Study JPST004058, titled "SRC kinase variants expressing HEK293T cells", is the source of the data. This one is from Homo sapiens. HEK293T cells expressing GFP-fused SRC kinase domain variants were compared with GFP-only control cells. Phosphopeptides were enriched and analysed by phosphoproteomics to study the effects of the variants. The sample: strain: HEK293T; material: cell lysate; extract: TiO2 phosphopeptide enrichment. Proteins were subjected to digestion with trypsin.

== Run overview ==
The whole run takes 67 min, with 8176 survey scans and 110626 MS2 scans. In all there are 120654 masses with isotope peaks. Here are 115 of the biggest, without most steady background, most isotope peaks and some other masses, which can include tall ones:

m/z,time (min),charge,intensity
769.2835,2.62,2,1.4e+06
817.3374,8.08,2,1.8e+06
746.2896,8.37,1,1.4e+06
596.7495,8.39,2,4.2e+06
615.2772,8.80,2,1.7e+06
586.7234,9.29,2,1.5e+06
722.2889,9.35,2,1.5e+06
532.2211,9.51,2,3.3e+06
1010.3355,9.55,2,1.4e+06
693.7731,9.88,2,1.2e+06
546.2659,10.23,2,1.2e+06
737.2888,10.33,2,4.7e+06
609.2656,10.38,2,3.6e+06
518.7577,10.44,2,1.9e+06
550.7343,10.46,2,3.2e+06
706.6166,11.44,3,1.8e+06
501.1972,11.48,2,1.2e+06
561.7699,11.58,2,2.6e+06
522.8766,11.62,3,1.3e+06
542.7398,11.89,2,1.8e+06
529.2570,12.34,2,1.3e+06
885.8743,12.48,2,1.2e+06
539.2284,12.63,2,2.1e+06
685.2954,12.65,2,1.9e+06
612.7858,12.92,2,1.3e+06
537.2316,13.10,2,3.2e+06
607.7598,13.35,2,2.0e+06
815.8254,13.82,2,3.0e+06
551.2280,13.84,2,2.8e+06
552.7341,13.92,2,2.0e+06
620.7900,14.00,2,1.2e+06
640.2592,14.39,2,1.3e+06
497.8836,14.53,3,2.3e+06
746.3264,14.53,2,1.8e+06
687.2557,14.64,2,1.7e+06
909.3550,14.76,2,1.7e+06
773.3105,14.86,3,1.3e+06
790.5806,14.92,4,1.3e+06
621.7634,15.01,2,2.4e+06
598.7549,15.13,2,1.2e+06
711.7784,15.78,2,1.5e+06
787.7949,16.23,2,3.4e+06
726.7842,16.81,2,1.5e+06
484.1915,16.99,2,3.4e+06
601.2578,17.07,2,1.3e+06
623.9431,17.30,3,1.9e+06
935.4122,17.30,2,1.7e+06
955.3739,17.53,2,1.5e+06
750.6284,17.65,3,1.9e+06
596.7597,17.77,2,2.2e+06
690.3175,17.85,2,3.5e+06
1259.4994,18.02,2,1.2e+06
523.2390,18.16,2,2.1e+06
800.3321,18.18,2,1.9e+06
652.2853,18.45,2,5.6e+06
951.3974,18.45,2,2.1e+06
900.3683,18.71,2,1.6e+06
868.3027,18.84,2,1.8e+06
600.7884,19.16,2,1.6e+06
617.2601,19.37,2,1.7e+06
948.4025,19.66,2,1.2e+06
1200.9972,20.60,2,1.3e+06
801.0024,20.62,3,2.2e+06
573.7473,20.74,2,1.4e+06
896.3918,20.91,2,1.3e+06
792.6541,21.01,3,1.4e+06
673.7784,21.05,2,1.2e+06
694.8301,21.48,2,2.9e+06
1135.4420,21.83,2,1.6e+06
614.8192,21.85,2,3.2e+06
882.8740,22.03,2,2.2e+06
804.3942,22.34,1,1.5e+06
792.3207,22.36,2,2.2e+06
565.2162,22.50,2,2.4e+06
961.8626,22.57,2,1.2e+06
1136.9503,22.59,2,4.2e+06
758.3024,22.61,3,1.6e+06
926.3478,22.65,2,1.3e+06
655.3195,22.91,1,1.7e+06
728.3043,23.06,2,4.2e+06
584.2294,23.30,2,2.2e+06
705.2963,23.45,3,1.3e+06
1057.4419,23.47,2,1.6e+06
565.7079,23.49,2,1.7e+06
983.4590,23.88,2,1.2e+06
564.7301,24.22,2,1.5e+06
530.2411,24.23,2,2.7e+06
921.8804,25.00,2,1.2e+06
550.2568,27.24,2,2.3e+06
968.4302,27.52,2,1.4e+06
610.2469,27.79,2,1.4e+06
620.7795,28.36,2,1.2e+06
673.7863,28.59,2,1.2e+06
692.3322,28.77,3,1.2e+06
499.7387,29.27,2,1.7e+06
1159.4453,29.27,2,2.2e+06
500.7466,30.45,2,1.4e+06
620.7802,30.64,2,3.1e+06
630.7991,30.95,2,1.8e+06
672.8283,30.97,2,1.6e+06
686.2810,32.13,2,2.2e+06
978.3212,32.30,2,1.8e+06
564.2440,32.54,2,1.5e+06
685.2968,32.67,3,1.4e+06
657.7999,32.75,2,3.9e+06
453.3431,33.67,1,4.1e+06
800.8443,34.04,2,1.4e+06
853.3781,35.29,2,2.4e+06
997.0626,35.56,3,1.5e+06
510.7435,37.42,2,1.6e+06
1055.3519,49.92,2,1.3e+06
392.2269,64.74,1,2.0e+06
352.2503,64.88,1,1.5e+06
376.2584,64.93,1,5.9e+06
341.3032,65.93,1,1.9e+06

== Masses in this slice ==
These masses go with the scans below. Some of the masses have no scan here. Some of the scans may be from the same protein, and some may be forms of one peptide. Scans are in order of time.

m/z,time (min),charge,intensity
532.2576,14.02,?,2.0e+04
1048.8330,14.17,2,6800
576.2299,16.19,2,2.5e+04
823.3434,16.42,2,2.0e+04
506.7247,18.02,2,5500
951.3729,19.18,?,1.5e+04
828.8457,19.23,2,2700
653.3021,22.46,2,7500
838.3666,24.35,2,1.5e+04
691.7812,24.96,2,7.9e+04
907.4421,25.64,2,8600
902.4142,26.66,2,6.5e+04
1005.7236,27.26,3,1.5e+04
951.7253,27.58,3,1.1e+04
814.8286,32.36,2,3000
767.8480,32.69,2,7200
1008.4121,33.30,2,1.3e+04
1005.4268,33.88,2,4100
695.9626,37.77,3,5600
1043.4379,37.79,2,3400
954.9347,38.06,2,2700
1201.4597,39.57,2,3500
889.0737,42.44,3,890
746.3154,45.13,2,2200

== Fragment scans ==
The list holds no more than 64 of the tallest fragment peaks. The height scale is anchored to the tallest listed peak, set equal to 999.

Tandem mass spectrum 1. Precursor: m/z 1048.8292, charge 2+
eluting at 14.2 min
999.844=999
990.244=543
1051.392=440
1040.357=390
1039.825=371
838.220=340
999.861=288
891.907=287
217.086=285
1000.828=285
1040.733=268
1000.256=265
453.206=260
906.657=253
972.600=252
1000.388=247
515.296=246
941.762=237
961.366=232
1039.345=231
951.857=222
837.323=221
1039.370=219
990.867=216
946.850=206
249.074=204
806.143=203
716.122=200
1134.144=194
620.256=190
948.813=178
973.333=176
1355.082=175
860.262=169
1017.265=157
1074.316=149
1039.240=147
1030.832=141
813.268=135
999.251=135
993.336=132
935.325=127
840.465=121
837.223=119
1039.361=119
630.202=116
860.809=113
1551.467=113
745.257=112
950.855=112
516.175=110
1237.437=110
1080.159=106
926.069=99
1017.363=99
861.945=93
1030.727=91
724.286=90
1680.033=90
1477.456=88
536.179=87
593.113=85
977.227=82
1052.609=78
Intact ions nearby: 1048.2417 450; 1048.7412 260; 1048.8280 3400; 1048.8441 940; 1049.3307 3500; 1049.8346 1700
Candidate sequences: {"HSLDS[+79.9663]DEEEDDDDGGSS[+79.9663]K": 0.60, "HSLDS[+79.9663]DEEEDDDDGGS[+79.9663]SK": 0.25}
Too few site-determining ions to place the modification firmly.
Source protein: CD2 antigen cytoplasmic tail-binding protein 2 (CD2BP2, O95400)
Peak annotations under the best match: 999.844 = p-H3PO4++ | 1039.825 = p-H2O++ | 453.206 = b4 | 860.262 = y8 | 993.336 = b8 | 630.202 = y6 | 1477.456 = y13

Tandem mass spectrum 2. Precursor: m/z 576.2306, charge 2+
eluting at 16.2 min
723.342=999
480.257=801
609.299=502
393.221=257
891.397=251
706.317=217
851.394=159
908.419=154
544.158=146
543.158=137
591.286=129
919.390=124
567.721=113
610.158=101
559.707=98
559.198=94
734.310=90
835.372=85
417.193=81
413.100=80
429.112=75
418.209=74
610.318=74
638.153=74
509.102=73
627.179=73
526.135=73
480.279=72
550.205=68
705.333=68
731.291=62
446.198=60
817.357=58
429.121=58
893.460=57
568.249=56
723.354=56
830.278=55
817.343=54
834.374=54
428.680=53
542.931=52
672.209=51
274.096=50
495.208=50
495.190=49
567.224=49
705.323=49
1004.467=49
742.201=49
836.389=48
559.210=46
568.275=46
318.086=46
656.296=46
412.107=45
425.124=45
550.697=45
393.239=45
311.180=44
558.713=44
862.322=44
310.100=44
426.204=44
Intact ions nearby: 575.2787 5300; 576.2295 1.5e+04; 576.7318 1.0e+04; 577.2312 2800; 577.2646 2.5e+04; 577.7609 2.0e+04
Candidate sequences: {"Y[+79.9663]GQNESFAR": 0.99}
Source protein: Dual specificity protein kinase TTK (TTK, P33981)
Peak annotations: 723.342 = y6 | 480.257 = y4 | 609.299 = y5 | 393.221 = y3 | 891.397 = y8-NH3 | 706.317 = y6-NH3 | 851.394 = y7 | 908.419 = y8 | 543.158 = b4 | 591.286 = y5-H2O | 567.721 = p-NH3++ | 417.193 = y7-H2O++ | 526.135 = b4-NH3 | 705.333 = y6-H2O | 446.198 = y8-NH3++ | 429.121 = b3 | 834.374 = y7-NH3 | 672.209 = b5 | 567.224 = p-H2O++ | 742.201 = b6-NH3 | 426.204 = y7++

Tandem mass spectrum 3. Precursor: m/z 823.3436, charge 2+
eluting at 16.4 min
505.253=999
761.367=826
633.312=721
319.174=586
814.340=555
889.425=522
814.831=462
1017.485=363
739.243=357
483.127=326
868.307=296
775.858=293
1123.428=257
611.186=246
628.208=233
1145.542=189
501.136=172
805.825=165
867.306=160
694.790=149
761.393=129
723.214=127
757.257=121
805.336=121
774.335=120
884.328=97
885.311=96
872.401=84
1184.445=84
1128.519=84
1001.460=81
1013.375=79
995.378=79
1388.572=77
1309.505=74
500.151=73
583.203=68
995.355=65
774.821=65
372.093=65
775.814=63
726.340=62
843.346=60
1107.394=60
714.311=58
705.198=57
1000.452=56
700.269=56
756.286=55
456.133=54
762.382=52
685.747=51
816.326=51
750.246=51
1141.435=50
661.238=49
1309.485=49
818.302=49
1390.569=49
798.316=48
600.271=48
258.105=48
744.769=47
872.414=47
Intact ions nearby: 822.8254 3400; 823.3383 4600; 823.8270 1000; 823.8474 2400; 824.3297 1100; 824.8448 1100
Candidate sequences: {"EQY[+79.9663]QQQQQWGSR": 0.99}
Source protein: Heterogeneous nuclear ribonucleoprotein D0 (HNRNPD, Q14103)
Peak annotations: 505.253 = y4 | 761.367 = y6 | 633.312 = y5 | 319.174 = y3 | 814.340 = p-H2O++ | 889.425 = y7 | 814.831 = p-NH3++ | 1017.485 = y8 | 739.243 = b5-H2O | 483.127 = b3-H2O | 1123.428 = b8-H2O | 611.186 = b4-H2O | 628.208 = internal QY[+79.9663]QQ | 1145.542 = y9 | 501.136 = b3 | 867.306 = b6-H2O | 694.790 = y10++ | 757.257 = b5 | 885.311 = b6 | 872.401 = y7-NH3 | 1128.519 = y9-NH3 | 1013.375 = b7 | 1388.572 = y10 | 1309.505 = b9-H2O | 500.151 = internal QY[+79.9663]Q | 995.355 = b7-H2O | 372.093 = internal QY[+79.9663] | 1000.452 = y8-NH3 | 1141.435 = b8 | 258.105 = b2

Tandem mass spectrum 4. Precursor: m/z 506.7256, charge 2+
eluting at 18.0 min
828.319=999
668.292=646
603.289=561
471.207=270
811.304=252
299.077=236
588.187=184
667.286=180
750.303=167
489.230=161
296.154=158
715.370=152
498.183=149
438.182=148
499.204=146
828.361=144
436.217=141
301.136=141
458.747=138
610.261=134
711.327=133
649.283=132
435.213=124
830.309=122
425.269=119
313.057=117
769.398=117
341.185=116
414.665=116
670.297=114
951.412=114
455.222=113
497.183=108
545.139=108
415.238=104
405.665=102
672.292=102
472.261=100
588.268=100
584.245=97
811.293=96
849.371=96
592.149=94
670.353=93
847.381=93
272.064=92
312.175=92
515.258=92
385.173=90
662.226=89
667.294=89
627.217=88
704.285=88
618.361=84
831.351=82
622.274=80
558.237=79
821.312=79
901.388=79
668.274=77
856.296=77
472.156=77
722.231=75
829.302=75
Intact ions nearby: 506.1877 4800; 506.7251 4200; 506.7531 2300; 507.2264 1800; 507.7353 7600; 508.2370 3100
Candidate sequences: {"ALC[+57.0215]Y[+79.9663]IHR": 0.99}
Source protein: General transcription factor IIH subunit 3 (GTF2H3, Q13889)
Peak annotations: 828.319 = y5 | 668.292 = y4 | 471.207 = y6++ | 588.187 = b4 | 425.269 = y3 | 414.665 = y5++ | 811.293 = y5-NH3 | 312.175 = y2

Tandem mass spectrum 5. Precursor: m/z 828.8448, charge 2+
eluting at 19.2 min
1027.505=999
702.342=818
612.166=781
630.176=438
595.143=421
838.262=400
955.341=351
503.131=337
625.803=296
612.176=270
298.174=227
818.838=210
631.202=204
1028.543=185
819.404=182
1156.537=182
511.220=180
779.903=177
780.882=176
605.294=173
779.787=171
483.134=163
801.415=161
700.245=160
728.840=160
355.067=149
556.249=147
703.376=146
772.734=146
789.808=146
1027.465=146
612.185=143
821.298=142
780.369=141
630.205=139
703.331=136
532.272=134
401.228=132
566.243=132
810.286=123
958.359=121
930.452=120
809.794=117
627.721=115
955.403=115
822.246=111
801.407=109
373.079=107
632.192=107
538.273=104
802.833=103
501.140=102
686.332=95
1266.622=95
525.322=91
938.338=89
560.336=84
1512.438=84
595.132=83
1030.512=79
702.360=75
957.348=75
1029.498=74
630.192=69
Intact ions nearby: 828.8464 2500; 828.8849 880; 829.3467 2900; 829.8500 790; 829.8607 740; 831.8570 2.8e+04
Candidate sequences: {"EY[+79.9663]QEPEVPESNQK": 0.99}
Source protein: Dual specificity protein kinase TTK (TTK, P33981)
Peak annotations: 1027.505 = y9 | 702.342 = y6 | 612.166 = b4-H2O | 630.176 = b4 | 838.262 = b6-H2O | 955.341 = b7 | 1156.537 = y10 | 605.294 = y5 | 483.134 = b3-H2O | 355.067 = b2-H2O | 930.452 = y8 | 801.407 = y7 | 373.079 = b2 | 501.140 = b3

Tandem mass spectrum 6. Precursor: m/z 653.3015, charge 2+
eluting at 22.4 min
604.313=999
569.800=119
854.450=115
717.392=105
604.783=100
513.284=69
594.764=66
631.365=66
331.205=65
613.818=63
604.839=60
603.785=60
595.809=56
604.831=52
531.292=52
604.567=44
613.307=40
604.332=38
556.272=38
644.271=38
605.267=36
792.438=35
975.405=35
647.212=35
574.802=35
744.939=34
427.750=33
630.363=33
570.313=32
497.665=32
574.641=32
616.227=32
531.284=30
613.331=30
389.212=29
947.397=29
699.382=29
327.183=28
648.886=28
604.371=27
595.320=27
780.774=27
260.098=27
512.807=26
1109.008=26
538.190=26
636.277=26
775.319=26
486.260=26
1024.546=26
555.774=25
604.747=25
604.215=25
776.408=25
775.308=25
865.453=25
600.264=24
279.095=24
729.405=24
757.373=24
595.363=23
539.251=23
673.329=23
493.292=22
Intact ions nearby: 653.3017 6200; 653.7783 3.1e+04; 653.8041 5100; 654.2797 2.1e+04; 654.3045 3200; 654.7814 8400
Candidate sequences: {"S[+79.9663]GGGLHSVAEGVR": 0.99}
Source protein: Box C/D snoRNA protein 1 (ZNHIT6, Q9NWK9)
Peak annotations: 604.313 = p-H3PO4++ | 569.800 = y12++ | 854.450 = y8 | 717.392 = y7 | 513.284 = y5-H2O | 331.205 = y3 | 531.292 = y5 | 975.405 = b10 | 630.363 = y6 | 613.331 = y6-NH3 | 947.397 = a10 | 699.382 = y7-H2O | 775.319 = b8 | 1024.546 = y10

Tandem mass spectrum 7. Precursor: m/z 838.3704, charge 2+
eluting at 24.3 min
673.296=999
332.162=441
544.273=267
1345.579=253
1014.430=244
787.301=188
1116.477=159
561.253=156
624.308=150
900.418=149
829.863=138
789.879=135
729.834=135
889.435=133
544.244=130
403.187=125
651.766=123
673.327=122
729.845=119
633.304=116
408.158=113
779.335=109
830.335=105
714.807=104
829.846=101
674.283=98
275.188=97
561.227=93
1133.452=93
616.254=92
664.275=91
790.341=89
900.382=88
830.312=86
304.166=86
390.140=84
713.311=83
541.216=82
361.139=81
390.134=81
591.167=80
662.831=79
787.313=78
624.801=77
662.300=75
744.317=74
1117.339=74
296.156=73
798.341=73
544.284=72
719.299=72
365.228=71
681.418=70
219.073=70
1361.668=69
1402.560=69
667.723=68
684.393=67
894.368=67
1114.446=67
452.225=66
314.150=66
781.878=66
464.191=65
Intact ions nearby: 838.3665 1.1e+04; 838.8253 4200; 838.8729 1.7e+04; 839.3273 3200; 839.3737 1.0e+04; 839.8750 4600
Candidate sequences: {"TSASDVTNIY[+79.9663]PGDAGK": 0.90}
Source protein: Rab3 GTPase-activating protein catalytic subunit (RAB3GAP1, Q15042)
Peak annotations: 544.273 = y6 | 1014.430 = y9 | 787.301 = y7 | 561.253 = b6 | 889.435 = b9 | 779.335 = y15-NH3++ | 829.846 = p-NH3++ | 900.382 = y8 | 662.300 = b7 | 744.317 = y14++ | 1114.446 = b10-H2O

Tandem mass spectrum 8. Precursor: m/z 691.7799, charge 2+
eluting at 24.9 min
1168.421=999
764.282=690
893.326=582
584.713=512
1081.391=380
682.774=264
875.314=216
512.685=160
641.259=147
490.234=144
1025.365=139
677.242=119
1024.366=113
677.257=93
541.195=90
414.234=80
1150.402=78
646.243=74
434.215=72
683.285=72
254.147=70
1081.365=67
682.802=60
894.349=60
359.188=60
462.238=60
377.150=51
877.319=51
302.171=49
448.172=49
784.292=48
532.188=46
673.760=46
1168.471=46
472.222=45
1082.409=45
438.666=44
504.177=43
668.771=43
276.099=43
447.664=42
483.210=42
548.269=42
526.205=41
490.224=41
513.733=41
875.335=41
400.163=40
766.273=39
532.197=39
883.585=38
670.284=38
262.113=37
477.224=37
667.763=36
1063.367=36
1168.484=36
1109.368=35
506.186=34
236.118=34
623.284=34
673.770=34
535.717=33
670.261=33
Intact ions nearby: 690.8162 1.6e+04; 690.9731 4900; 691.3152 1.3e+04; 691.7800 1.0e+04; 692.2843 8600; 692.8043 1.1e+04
Candidate sequences: {"TLSGMESY[+79.9663]C[+57.0215]VR": 0.99}
Source protein: T-complex protein 1 subunit delta (CCT4, P50991)
Peak annotations: 1168.421 = y9 | 764.282 = y5 | 893.326 = y6 | 584.713 = y9++ | 1081.391 = y8 | 682.774 = p-H2O++ | 875.314 = y6-H2O | 512.685 = y7++ | 641.259 = y10++ | 490.234 = b5 | 1025.365 = y7 isotope | 677.242 = y4 | 1024.366 = y7 | 541.195 = y8++ | 1150.402 = y9-H2O | 434.215 = y3 | 359.188 = b4 | 462.238 = a5 | 302.171 = b3 | 532.188 = y8-H2O++ | 472.222 = b5-H2O | 504.177 = y7-NH3++ | 276.099 = internal SGM | 1063.367 = y8-H2O | 1109.368 = b9

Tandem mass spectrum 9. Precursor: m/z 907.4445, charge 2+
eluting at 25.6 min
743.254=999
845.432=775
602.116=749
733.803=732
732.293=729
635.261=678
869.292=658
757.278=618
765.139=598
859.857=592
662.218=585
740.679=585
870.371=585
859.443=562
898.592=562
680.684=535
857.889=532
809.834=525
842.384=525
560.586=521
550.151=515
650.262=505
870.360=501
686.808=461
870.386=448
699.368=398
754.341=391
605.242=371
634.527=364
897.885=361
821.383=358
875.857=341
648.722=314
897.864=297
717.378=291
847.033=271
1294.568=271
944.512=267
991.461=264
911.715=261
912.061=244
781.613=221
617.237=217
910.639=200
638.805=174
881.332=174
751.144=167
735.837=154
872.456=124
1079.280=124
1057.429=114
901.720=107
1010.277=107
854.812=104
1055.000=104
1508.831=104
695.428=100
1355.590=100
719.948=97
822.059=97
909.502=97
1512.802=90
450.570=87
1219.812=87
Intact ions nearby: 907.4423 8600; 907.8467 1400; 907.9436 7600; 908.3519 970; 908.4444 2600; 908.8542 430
Candidate sequences: {"KY[+79.9663]QEQLVQEQELAK": 0.90}
Source protein: Condensin-2 complex subunit D3 (NCAPD3, P42695)
Peak annotations: 845.432 = y7 | 733.803 = b11-NH3++ | 757.278 = b5 | 870.371 = b6 | 699.368 = y6-H2O | 717.378 = y6 | 944.512 = y8

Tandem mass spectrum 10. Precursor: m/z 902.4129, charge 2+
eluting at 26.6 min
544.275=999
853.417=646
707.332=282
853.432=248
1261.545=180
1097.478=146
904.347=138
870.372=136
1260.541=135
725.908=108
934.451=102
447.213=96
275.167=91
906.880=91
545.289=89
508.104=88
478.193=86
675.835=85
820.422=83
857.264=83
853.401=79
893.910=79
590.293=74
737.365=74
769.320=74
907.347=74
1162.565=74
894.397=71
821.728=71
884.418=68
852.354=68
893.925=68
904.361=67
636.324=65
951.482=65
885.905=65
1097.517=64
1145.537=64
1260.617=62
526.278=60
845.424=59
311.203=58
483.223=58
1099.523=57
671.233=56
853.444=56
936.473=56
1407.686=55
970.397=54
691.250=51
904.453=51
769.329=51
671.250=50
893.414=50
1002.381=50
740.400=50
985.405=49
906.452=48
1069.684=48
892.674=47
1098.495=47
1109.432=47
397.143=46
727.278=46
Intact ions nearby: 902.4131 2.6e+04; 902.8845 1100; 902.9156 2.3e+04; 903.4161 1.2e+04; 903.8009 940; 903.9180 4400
Candidate sequences: {"KTS[+79.9663]ASDVTNIYPGDAGK": 0.40, "KTSAS[+79.9663]DVTNIYPGDAGK": 0.40, "KT[+79.9663]SASDVTNIYPGDAGK": 0.15}
Too few site-determining ions to place the modification firmly.
Source protein: Rab3 GTPase-activating protein catalytic subunit (RAB3GAP1, Q15042)
Peak annotations under the best match: 544.275 = y6 | 853.417 = p-H3PO4++ | 707.332 = y7 | 1261.545 = b11 isotope | 1097.478 = b10 | 870.372 = b8 | 1260.541 = b11 | 934.451 = y9 | 447.213 = y5 | 275.167 = y3 | 820.422 = y8 | 893.910 = p-NH3++ | 769.320 = b7 | 1162.565 = b11-H3PO4 | 852.354 = b8-H2O | 1407.686 = y14 | 893.414 = p-H2O++ | 397.143 = b3

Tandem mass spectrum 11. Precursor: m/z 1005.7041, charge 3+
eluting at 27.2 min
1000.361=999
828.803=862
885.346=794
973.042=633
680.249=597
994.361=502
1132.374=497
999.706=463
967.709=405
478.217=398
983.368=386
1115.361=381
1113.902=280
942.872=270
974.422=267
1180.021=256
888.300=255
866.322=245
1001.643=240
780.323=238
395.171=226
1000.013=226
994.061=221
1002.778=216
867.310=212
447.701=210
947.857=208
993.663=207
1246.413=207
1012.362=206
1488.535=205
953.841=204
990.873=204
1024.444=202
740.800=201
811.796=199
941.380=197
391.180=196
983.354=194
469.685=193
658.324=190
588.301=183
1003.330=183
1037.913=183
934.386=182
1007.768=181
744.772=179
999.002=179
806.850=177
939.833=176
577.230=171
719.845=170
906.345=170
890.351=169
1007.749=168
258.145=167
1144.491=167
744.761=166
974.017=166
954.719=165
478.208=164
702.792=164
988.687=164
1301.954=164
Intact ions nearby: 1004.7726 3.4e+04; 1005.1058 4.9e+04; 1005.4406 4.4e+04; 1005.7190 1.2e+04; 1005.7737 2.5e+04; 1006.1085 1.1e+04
Candidate sequences: {"HSTS[+79.9663]PSLDSEYNEELNEDDS[+79.9663]QSDEK": 0.50, "HSTSPS[+79.9663]LDSEYNEELNEDDS[+79.9663]QSDEK": 0.15, "HS[+79.9663]TSPSLDSEYNEELNEDDS[+79.9663]QSDEK": 0.15, "HSTSPSLDS[+79.9663]EYNEELNEDDS[+79.9663]QSDEK": 0.10}
Too few site-determining ions to place the modification firmly.
Source protein: Replication factor C subunit 1 (RFC1, P35251)
Peak annotations under the best match: 828.803 = b14++ | 885.346 = b15++ | 973.042 = p-H3PO4+++ | 680.249 = y11++ | 1132.374 = y9 | 999.706 = p-H2O+++ | 478.217 = y4 | 1115.361 = y9-NH3 | 888.300 = y7 | 866.322 = y14++ | 395.171 = b4-H3PO4 | 1000.013 = p-NH3+++ | 447.701 = b9-H3PO4++ | 947.857 = y15++ | 1246.413 = y10 | 1012.362 = y16++ | 1488.535 = y12 | 391.180 = y3 | 1003.330 = y8 | 744.772 = y12++ | 258.145 = y2-H2O

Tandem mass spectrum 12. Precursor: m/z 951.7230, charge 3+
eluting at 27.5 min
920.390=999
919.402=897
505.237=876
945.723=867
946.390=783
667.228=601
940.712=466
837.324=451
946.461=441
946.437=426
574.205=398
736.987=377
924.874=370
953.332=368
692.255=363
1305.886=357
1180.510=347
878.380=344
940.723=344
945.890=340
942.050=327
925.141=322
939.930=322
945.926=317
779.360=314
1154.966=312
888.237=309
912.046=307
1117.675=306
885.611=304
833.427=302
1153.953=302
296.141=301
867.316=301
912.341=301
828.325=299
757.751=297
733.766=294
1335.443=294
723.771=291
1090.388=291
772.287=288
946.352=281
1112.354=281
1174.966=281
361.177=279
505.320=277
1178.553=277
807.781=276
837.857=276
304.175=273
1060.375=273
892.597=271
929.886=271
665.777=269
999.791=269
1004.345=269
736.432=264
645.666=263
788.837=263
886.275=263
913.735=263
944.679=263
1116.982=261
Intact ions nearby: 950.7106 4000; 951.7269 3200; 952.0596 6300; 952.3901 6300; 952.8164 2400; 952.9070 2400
Candidate sequences: {"QTS[+79.9663]NRS[+79.9663]EPSGEINIDSSGETVGSGER": 0.25, "QTSNRS[+79.9663]EPS[+79.9663]GEINIDSSGETVGSGER": 0.15, "QTS[+79.9663]NRSEPS[+79.9663]GEINIDSSGETVGSGER": 0.15, "QT[+79.9663]S[+79.9663]NRSEPSGEINIDSSGETVGSGER": 0.10}
Too few site-determining ions to place the modification firmly.
Source protein: Condensin-2 complex subunit D3 (NCAPD3, P42695), if the peptide is right
Peak annotations under the best match: 505.237 = y5 | 945.723 = p-H2O+++ | 667.228 = b11++ | 837.324 = b14++ | 946.437 = y19++ isotope | 574.205 = b9++ | 1180.510 = y12 | 945.926 = y19++ | 828.325 = b14-H2O++ | 723.771 = b12++ | 772.287 = b13-NH3++ | 1174.966 = b21++ | 361.177 = y3

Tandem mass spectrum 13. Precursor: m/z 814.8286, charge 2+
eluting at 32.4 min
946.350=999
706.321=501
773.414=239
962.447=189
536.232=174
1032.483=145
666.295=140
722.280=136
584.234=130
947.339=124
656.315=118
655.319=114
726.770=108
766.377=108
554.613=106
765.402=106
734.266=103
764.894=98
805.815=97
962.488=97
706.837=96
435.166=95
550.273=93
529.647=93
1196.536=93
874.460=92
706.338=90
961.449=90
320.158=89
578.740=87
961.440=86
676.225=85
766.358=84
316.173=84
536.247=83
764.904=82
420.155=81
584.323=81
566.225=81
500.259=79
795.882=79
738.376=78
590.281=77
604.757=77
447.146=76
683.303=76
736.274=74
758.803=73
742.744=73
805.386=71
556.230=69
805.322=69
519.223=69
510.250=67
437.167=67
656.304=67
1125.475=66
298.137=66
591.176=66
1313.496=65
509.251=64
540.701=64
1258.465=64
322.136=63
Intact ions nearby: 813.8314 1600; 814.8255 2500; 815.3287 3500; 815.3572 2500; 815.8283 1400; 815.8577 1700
Candidate sequences: {"VSEGYFPDGVY[+79.9663]C[+57.0215]R": 0.65}
Source protein: CD2 antigen cytoplasmic tail-binding protein 2 (CD2BP2, O95400), if the peptide is right
Peak annotations: 946.350 = y7 | 536.232 = b5 | 734.266 = y5 | 805.815 = p-H2O++ | 683.303 = b6 | 437.167 = internal SEGY | 298.137 = b3-H2O | 1313.496 = y10

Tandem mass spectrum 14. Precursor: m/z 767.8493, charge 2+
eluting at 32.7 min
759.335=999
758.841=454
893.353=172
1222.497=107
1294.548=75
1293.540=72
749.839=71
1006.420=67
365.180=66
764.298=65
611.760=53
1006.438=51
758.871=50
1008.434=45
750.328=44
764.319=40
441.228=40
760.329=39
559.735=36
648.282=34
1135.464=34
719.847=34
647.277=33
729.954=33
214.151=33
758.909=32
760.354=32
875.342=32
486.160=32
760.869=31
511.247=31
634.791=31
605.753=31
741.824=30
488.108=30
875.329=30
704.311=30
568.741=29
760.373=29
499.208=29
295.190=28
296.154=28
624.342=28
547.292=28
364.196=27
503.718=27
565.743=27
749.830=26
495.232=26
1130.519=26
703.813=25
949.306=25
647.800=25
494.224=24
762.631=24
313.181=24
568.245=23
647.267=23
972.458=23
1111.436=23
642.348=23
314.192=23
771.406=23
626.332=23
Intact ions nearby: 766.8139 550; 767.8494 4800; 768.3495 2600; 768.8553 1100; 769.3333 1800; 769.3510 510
Candidate sequences: {"QLASELEY[+79.9663]DMKK": 0.99}
Source protein: Condensin-2 complex subunit D3 (NCAPD3, P42695)
Peak annotations: 759.335 = p-NH3++ | 758.841 = p-H2O++ | 893.353 = y6 | 1222.497 = y9 | 1294.548 = y10 isotope | 1293.540 = y10 | 764.298 = y5 | 611.760 = y9++ | 1006.438 = y7 | 559.735 = y8-NH3++ | 1135.464 = y8 | 647.277 = y10++ | 214.151 = a2 | 875.342 = y6-H2O | 486.160 = internal LEY[+79.9663] | 511.247 = b5-H2O | 488.108 = internal EY[+79.9663]D | 704.311 = y11++ isotope | 568.741 = y8++ isotope | 624.342 = b6-H2O | 503.718 = y7++ | 703.813 = y11++ | 313.181 = b3 | 568.245 = y8++ | 1111.436 = b9-H2O | 642.348 = b6

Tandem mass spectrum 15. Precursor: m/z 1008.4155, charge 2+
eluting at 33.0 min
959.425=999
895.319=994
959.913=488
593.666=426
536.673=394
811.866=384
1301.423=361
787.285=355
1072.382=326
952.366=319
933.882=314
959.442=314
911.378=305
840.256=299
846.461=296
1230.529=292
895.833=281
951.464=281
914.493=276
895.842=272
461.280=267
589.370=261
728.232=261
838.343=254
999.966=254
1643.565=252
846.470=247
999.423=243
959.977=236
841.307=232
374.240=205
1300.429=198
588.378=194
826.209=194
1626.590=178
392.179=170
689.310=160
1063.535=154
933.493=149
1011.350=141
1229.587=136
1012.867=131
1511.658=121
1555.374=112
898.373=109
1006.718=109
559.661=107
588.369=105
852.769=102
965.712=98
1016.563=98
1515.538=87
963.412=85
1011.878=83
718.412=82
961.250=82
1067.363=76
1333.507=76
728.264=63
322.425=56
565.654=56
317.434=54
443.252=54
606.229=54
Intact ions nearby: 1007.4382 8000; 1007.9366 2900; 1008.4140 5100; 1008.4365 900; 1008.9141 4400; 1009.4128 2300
Candidate sequences: {"IIYDS[+79.9663]DS[+79.9663]ESEETLQVK": 0.70, "IIYDS[+79.9663]DSES[+79.9663]EETLQVK": 0.10}
Too few site-determining ions to place the modification firmly.
Source protein: Replication factor C subunit 1 (RFC1, P35251)
Peak annotations under the best match: 959.425 = p-H3PO4++ | 895.319 = y14++ | 787.285 = b6 | 1072.382 = b9-H3PO4 | 846.461 = y7 | 999.423 = p-H2O++ | 374.240 = y3 | 1626.590 = y13 | 392.179 = internal IYD | 689.310 = b6-H3PO4 | 933.493 = y8 | 588.369 = y5

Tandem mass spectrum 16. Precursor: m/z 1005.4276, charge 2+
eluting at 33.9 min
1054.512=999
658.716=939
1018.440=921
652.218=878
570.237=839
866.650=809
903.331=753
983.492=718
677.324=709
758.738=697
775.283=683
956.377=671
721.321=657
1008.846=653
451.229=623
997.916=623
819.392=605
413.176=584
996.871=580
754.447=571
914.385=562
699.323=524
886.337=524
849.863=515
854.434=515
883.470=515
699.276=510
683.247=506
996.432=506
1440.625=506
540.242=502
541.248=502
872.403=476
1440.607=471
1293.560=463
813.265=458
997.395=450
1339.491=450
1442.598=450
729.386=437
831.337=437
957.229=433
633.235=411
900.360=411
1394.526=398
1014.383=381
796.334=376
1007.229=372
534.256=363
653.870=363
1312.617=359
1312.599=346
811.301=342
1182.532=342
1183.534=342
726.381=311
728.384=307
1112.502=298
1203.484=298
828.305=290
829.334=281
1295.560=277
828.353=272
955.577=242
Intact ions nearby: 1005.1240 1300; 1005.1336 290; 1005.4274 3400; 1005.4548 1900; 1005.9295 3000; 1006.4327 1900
Candidate sequences: {"Y[+79.9663]VNLEEADNQTLDSYR": 0.90}
Source protein: Dual specificity protein kinase TTK (TTK, P33981)
Peak annotations: 570.237 = b4 | 699.276 = b5 | 996.432 = p-H2O++ | 1440.625 = y12 | 540.242 = y4 | 1014.383 = b8 | 1182.532 = y10 | 1183.534 = y10 isotope

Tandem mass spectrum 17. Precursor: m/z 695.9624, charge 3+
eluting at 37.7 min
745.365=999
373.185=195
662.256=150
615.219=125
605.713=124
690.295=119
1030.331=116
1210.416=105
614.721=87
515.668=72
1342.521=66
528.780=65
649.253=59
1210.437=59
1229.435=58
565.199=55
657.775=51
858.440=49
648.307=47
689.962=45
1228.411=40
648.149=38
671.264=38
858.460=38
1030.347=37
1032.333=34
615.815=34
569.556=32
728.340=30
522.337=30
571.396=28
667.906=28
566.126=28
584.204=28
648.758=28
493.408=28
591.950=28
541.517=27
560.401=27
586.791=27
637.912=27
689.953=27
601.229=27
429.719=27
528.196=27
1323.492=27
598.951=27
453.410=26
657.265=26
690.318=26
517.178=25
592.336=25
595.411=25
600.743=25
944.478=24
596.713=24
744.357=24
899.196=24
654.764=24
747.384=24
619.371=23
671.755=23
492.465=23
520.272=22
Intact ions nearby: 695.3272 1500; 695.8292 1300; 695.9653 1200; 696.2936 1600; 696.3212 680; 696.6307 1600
Candidate sequences: {"DRGPMY[+79.9663]DDPTLPEGWTR": 0.90}
Source protein: Methyl-CpG-binding protein 2 (MECP2, P51608)
Peak annotations: 745.365 = y6 | 373.185 = y6++ | 662.256 = b11-H2O++ | 615.219 = b10++ isotope | 605.713 = b10-H2O++ | 690.295 = p-NH3+++ | 1030.331 = b8 | 1210.416 = b10-H2O | 614.721 = b10++ | 515.668 = b8++ | 528.780 = y9++ | 858.440 = y7 | 648.307 = y5 | 689.962 = p-H2O+++ | 1228.411 = b10 | 671.264 = b11++ | 728.340 = y6-NH3 | 429.719 = y7++ | 1323.492 = b11-H2O | 520.272 = y9-NH3++

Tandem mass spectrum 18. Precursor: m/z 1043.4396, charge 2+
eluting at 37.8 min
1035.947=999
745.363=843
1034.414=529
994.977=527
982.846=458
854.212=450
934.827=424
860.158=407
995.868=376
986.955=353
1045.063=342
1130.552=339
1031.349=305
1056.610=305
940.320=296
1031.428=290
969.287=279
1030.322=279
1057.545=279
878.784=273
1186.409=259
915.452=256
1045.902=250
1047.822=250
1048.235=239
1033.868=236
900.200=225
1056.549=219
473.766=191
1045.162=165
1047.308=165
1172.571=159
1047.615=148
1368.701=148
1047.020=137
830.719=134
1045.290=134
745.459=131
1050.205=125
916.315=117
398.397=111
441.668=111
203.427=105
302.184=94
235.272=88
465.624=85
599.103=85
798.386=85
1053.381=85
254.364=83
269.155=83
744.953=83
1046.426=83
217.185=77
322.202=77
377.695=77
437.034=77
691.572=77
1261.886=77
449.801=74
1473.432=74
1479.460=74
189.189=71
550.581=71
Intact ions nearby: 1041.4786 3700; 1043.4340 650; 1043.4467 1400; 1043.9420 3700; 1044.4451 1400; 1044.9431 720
Candidate sequences: {"DRGPMY[+79.9663]DDPTLPEGWTR": 0.60}
Source protein: Methyl-CpG-binding protein 2 (MECP2, P51608), if the peptide is right
Peak annotations: 745.363 = y6 | 1030.322 = b8 | 1057.545 = y9 isotope | 1056.549 = y9

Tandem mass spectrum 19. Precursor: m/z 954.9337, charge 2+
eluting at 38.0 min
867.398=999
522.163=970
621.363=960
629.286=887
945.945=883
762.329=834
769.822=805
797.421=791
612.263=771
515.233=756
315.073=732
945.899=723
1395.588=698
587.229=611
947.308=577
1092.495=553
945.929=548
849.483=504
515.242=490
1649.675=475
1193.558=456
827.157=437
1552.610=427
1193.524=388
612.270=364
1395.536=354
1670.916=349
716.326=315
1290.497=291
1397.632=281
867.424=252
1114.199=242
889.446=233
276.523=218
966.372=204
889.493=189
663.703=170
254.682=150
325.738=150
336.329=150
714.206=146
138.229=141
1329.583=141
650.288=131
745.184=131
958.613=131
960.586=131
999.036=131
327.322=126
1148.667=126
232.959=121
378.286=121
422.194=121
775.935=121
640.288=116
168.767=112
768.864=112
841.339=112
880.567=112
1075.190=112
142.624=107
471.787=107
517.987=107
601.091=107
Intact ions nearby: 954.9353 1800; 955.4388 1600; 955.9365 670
Candidate sequences: {"ASNLENSTY[+79.9663]DLYTIPK": 0.98}
Source protein: Coatomer subunit alpha (COPA, P53621)
Peak annotations: 867.398 = y14-NH3++ | 621.363 = y5 | 629.286 = b6 | 762.329 = y12++ | 612.263 = b6-NH3 | 1092.495 = y8 | 945.929 = p-H2O++ | 849.483 = y7 | 515.242 = b5 | 1193.558 = y9 | 1552.610 = b13 | 716.326 = b7

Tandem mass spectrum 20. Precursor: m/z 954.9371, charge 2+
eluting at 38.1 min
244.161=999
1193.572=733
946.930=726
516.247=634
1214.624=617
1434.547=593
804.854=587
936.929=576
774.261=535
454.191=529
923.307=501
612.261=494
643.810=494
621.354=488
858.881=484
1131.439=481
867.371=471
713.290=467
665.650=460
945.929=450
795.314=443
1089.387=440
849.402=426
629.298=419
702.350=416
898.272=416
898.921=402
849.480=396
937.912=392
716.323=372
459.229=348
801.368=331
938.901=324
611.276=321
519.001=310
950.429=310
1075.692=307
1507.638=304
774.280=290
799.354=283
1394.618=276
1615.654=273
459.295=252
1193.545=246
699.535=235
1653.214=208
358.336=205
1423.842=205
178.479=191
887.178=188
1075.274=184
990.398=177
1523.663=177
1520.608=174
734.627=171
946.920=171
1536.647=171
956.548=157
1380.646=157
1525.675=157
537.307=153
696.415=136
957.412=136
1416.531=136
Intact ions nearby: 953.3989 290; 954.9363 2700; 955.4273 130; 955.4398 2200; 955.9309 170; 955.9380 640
Same precursor as scan 19 and at about the same time. Shared peaks include that scan's b6, b7, y5, y7 and y9.
Candidate sequences: {"ASNLENSTY[+79.9663]DLYTIPK": 0.90}
Source protein: Coatomer subunit alpha (COPA, P53621)
Peak annotations: 244.161 = y2 | 1434.547 = b12-NH3 | 612.261 = b6-NH3 | 621.354 = y5 | 867.371 = y14-NH3++ | 945.929 = p-H2O++ | 629.298 = b6 | 849.480 = y7 | 716.323 = b7 | 611.276 = b6-H2O | 799.354 = b8-H2O | 1394.618 = y11 | 1193.545 = y9 | 1523.663 = y12

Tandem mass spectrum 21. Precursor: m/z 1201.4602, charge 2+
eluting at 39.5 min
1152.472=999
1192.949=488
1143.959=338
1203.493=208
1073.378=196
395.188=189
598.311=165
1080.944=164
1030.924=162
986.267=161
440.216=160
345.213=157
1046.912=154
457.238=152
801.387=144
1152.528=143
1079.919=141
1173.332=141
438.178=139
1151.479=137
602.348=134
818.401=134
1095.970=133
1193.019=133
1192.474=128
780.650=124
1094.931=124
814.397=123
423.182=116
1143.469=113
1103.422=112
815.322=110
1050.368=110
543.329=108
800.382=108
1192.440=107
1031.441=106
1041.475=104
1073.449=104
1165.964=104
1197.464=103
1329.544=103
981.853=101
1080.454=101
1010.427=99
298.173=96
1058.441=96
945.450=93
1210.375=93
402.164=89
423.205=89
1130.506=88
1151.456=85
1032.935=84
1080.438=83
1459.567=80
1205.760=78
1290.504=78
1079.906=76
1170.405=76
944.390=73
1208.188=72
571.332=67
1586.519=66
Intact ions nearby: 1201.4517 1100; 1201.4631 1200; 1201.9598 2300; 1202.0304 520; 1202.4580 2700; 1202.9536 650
Candidate sequences: {"QDPVTY[+79.9663]ISETDEEDDFMC[+57.0215]K": 0.75, "QDPVTYIS[+79.9663]ETDEEDDFMC[+57.0215]K": 0.10}
Too few site-determining ions to place the modification firmly.
Source protein: Replication factor C subunit 1 (RFC1, P35251)
Peak annotations under the best match: 1152.472 = p-H3PO4++ | 1192.949 = p-NH3++ | 1073.378 = y8 | 440.216 = b4 | 1079.919 = y17++ | 438.178 = y3 | 423.182 = b4-NH3 | 815.322 = y6 | 1192.440 = p-H2O++ | 1197.464 = b10-NH3 | 1329.544 = b11 | 981.853 = y15++ | 1170.405 = y9-H2O

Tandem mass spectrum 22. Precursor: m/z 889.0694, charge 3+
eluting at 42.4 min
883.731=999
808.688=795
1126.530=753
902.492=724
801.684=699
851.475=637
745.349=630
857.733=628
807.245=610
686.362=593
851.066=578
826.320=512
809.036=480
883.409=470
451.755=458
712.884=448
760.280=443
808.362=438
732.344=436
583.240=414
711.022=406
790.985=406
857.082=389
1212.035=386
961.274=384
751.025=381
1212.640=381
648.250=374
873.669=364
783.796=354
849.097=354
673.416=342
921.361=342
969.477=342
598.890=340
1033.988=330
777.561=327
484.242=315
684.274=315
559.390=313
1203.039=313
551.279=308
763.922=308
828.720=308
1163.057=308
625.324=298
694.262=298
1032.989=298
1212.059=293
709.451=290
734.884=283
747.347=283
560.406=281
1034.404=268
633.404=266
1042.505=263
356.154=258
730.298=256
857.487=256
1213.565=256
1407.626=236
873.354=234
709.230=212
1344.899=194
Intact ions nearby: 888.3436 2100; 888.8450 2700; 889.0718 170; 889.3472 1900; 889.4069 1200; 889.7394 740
Candidate sequences: {"EIGDGEEGS[+79.9663]GQRPEEIPMDLTVVK": 0.90}
Source protein: Box C/D snoRNA protein 1 (ZNHIT6, Q9NWK9)
Peak annotations: 902.492 = y8 | 883.409 = p-NH3+++ | 451.755 = y8++ | 808.362 = y22+++ | 583.240 = b6-H2O | 1212.035 = y22++ | 648.250 = b12++ | 559.390 = y5 | 1203.039 = y22-H2O++ | 763.922 = y13++ | 1163.057 = y22-H3PO4++ | 1032.989 = y18++ | 730.298 = b7 | 873.354 = b16-H2O++

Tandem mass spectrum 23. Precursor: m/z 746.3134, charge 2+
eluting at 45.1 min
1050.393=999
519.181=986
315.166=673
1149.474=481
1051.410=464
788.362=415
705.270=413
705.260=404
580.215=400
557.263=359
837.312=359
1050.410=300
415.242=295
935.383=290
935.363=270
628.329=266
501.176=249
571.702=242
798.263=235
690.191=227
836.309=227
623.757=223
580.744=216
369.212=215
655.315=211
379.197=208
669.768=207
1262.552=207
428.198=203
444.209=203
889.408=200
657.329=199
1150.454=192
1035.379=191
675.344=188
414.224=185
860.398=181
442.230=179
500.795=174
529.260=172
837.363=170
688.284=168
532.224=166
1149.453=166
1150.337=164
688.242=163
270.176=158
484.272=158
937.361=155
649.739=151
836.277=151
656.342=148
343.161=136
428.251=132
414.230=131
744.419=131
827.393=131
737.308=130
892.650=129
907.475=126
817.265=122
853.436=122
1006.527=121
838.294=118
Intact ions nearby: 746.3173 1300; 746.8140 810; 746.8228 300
Candidate sequences: {"GDGLVDVMWEY[+79.9663]K": 0.99}
Source protein: CD2 antigen cytoplasmic tail-binding protein 2 (CD2BP2, O95400)
Peak annotations: 1050.393 = y7 | 519.181 = y3 | 315.166 = a4 | 1149.474 = y8 | 705.260 = y4 | 557.263 = b6 | 935.383 = y6 | 501.176 = y3-H2O | 836.309 = y5 | 1262.552 = y9 | 442.230 = b5 | 529.260 = a6 | 532.224 = internal DVMW | 688.242 = y4-NH3 | 343.161 = b4 | 737.308 = p-H2O++

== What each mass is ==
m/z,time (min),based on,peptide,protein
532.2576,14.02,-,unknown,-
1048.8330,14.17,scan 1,HSLDS[+79.9663]DEEEDDDDGGSS[+79.9663]K (site uncertain),CD2BP2
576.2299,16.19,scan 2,Y[+79.9663]GQNESFAR,TTK
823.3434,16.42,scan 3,EQY[+79.9663]QQQQQWGSR,HNRNPD
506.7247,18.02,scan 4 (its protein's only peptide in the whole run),ALC[+57.0215]Y[+79.9663]IHR,GTF2H3 (rests on one peptide)
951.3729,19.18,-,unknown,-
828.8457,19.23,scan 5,EY[+79.9663]QEPEVPESNQK,TTK
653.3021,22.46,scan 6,S[+79.9663]GGGLHSVAEGVR,ZNHIT6
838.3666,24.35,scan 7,TSASDVTNIY[+79.9663]PGDAGK,RAB3GAP1
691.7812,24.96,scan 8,TLSGMESY[+79.9663]C[+57.0215]VR,CCT4
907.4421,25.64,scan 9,KY[+79.9663]QEQLVQEQELAK,NCAPD3
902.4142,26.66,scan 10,KTS[+79.9663]ASDVTNIYPGDAGK (site uncertain),RAB3GAP1
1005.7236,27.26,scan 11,HSTS[+79.9663]PSLDSEYNEELNEDDS[+79.9663]QSDEK (site uncertain),RFC1
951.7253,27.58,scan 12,QTS[+79.9663]NRS[+79.9663]EPSGEINIDSSGETVGSGER (only a guess),"NCAPD3, if the peptide is right"
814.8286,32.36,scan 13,VSEGYFPDGVY[+79.9663]C[+57.0215]R (uncertain),"CD2BP2, if the peptide is right"
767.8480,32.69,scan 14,QLASELEY[+79.9663]DMKK,NCAPD3
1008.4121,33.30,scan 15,IIYDS[+79.9663]DS[+79.9663]ESEETLQVK (site uncertain),RFC1
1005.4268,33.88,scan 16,Y[+79.9663]VNLEEADNQTLDSYR,TTK
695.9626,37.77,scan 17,DRGPMY[+79.9663]DDPTLPEGWTR,MECP2
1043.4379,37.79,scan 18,DRGPMY[+79.9663]DDPTLPEGWTR (uncertain),"MECP2, if the peptide is right"
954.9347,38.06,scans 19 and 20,ASNLENSTY[+79.9663]DLYTIPK,COPA
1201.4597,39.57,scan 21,QDPVTY[+79.9663]ISETDEEDDFMC[+57.0215]K (site uncertain),RFC1
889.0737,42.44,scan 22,EIGDGEEGS[+79.9663]GQRPEEIPMDLTVVK,ZNHIT6
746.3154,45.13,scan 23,GDGLVDVMWEY[+79.9663]K,CD2BP2

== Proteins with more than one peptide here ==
- Scans 1 and 23: 2 peptides of CD2 antigen cytoplasmic tail-binding protein 2 (CD2BP2, O95400). These scans cover residues 45-62 and 275-286 of its 341 residues. Scan 13 may belong here too.
- Scans 2, 5 and 16: 3 peptides of Dual specificity protein kinase TTK (TTK, P33981). These scans cover residues 103-111, 373-385 and 554-569 of its 857 residues.
- Scans 6 and 22: 2 peptides of Box C/D snoRNA protein 1 (ZNHIT6, Q9NWK9). These scans cover residues 11-23 and 56-79 of its 470 residues.
- Scans 7 and 10: 2 peptides of Rab3 GTPase-activating protein catalytic subunit (RAB3GAP1, Q15042). These scans cover residues 535-551 of its 981 residues.
- Scans 9 and 14: 2 peptides of Condensin-2 complex subunit D3 (NCAPD3, P42695). These scans cover residues 1247-1271 of its 1498 residues. Scan 12 may belong here too.
- Scans 11, 15 and 21: 3 peptides of Replication factor C subunit 1 (RFC1, P35251). These scans cover residues 65-80, 101-119 and 1085-1109 of its 1148 residues.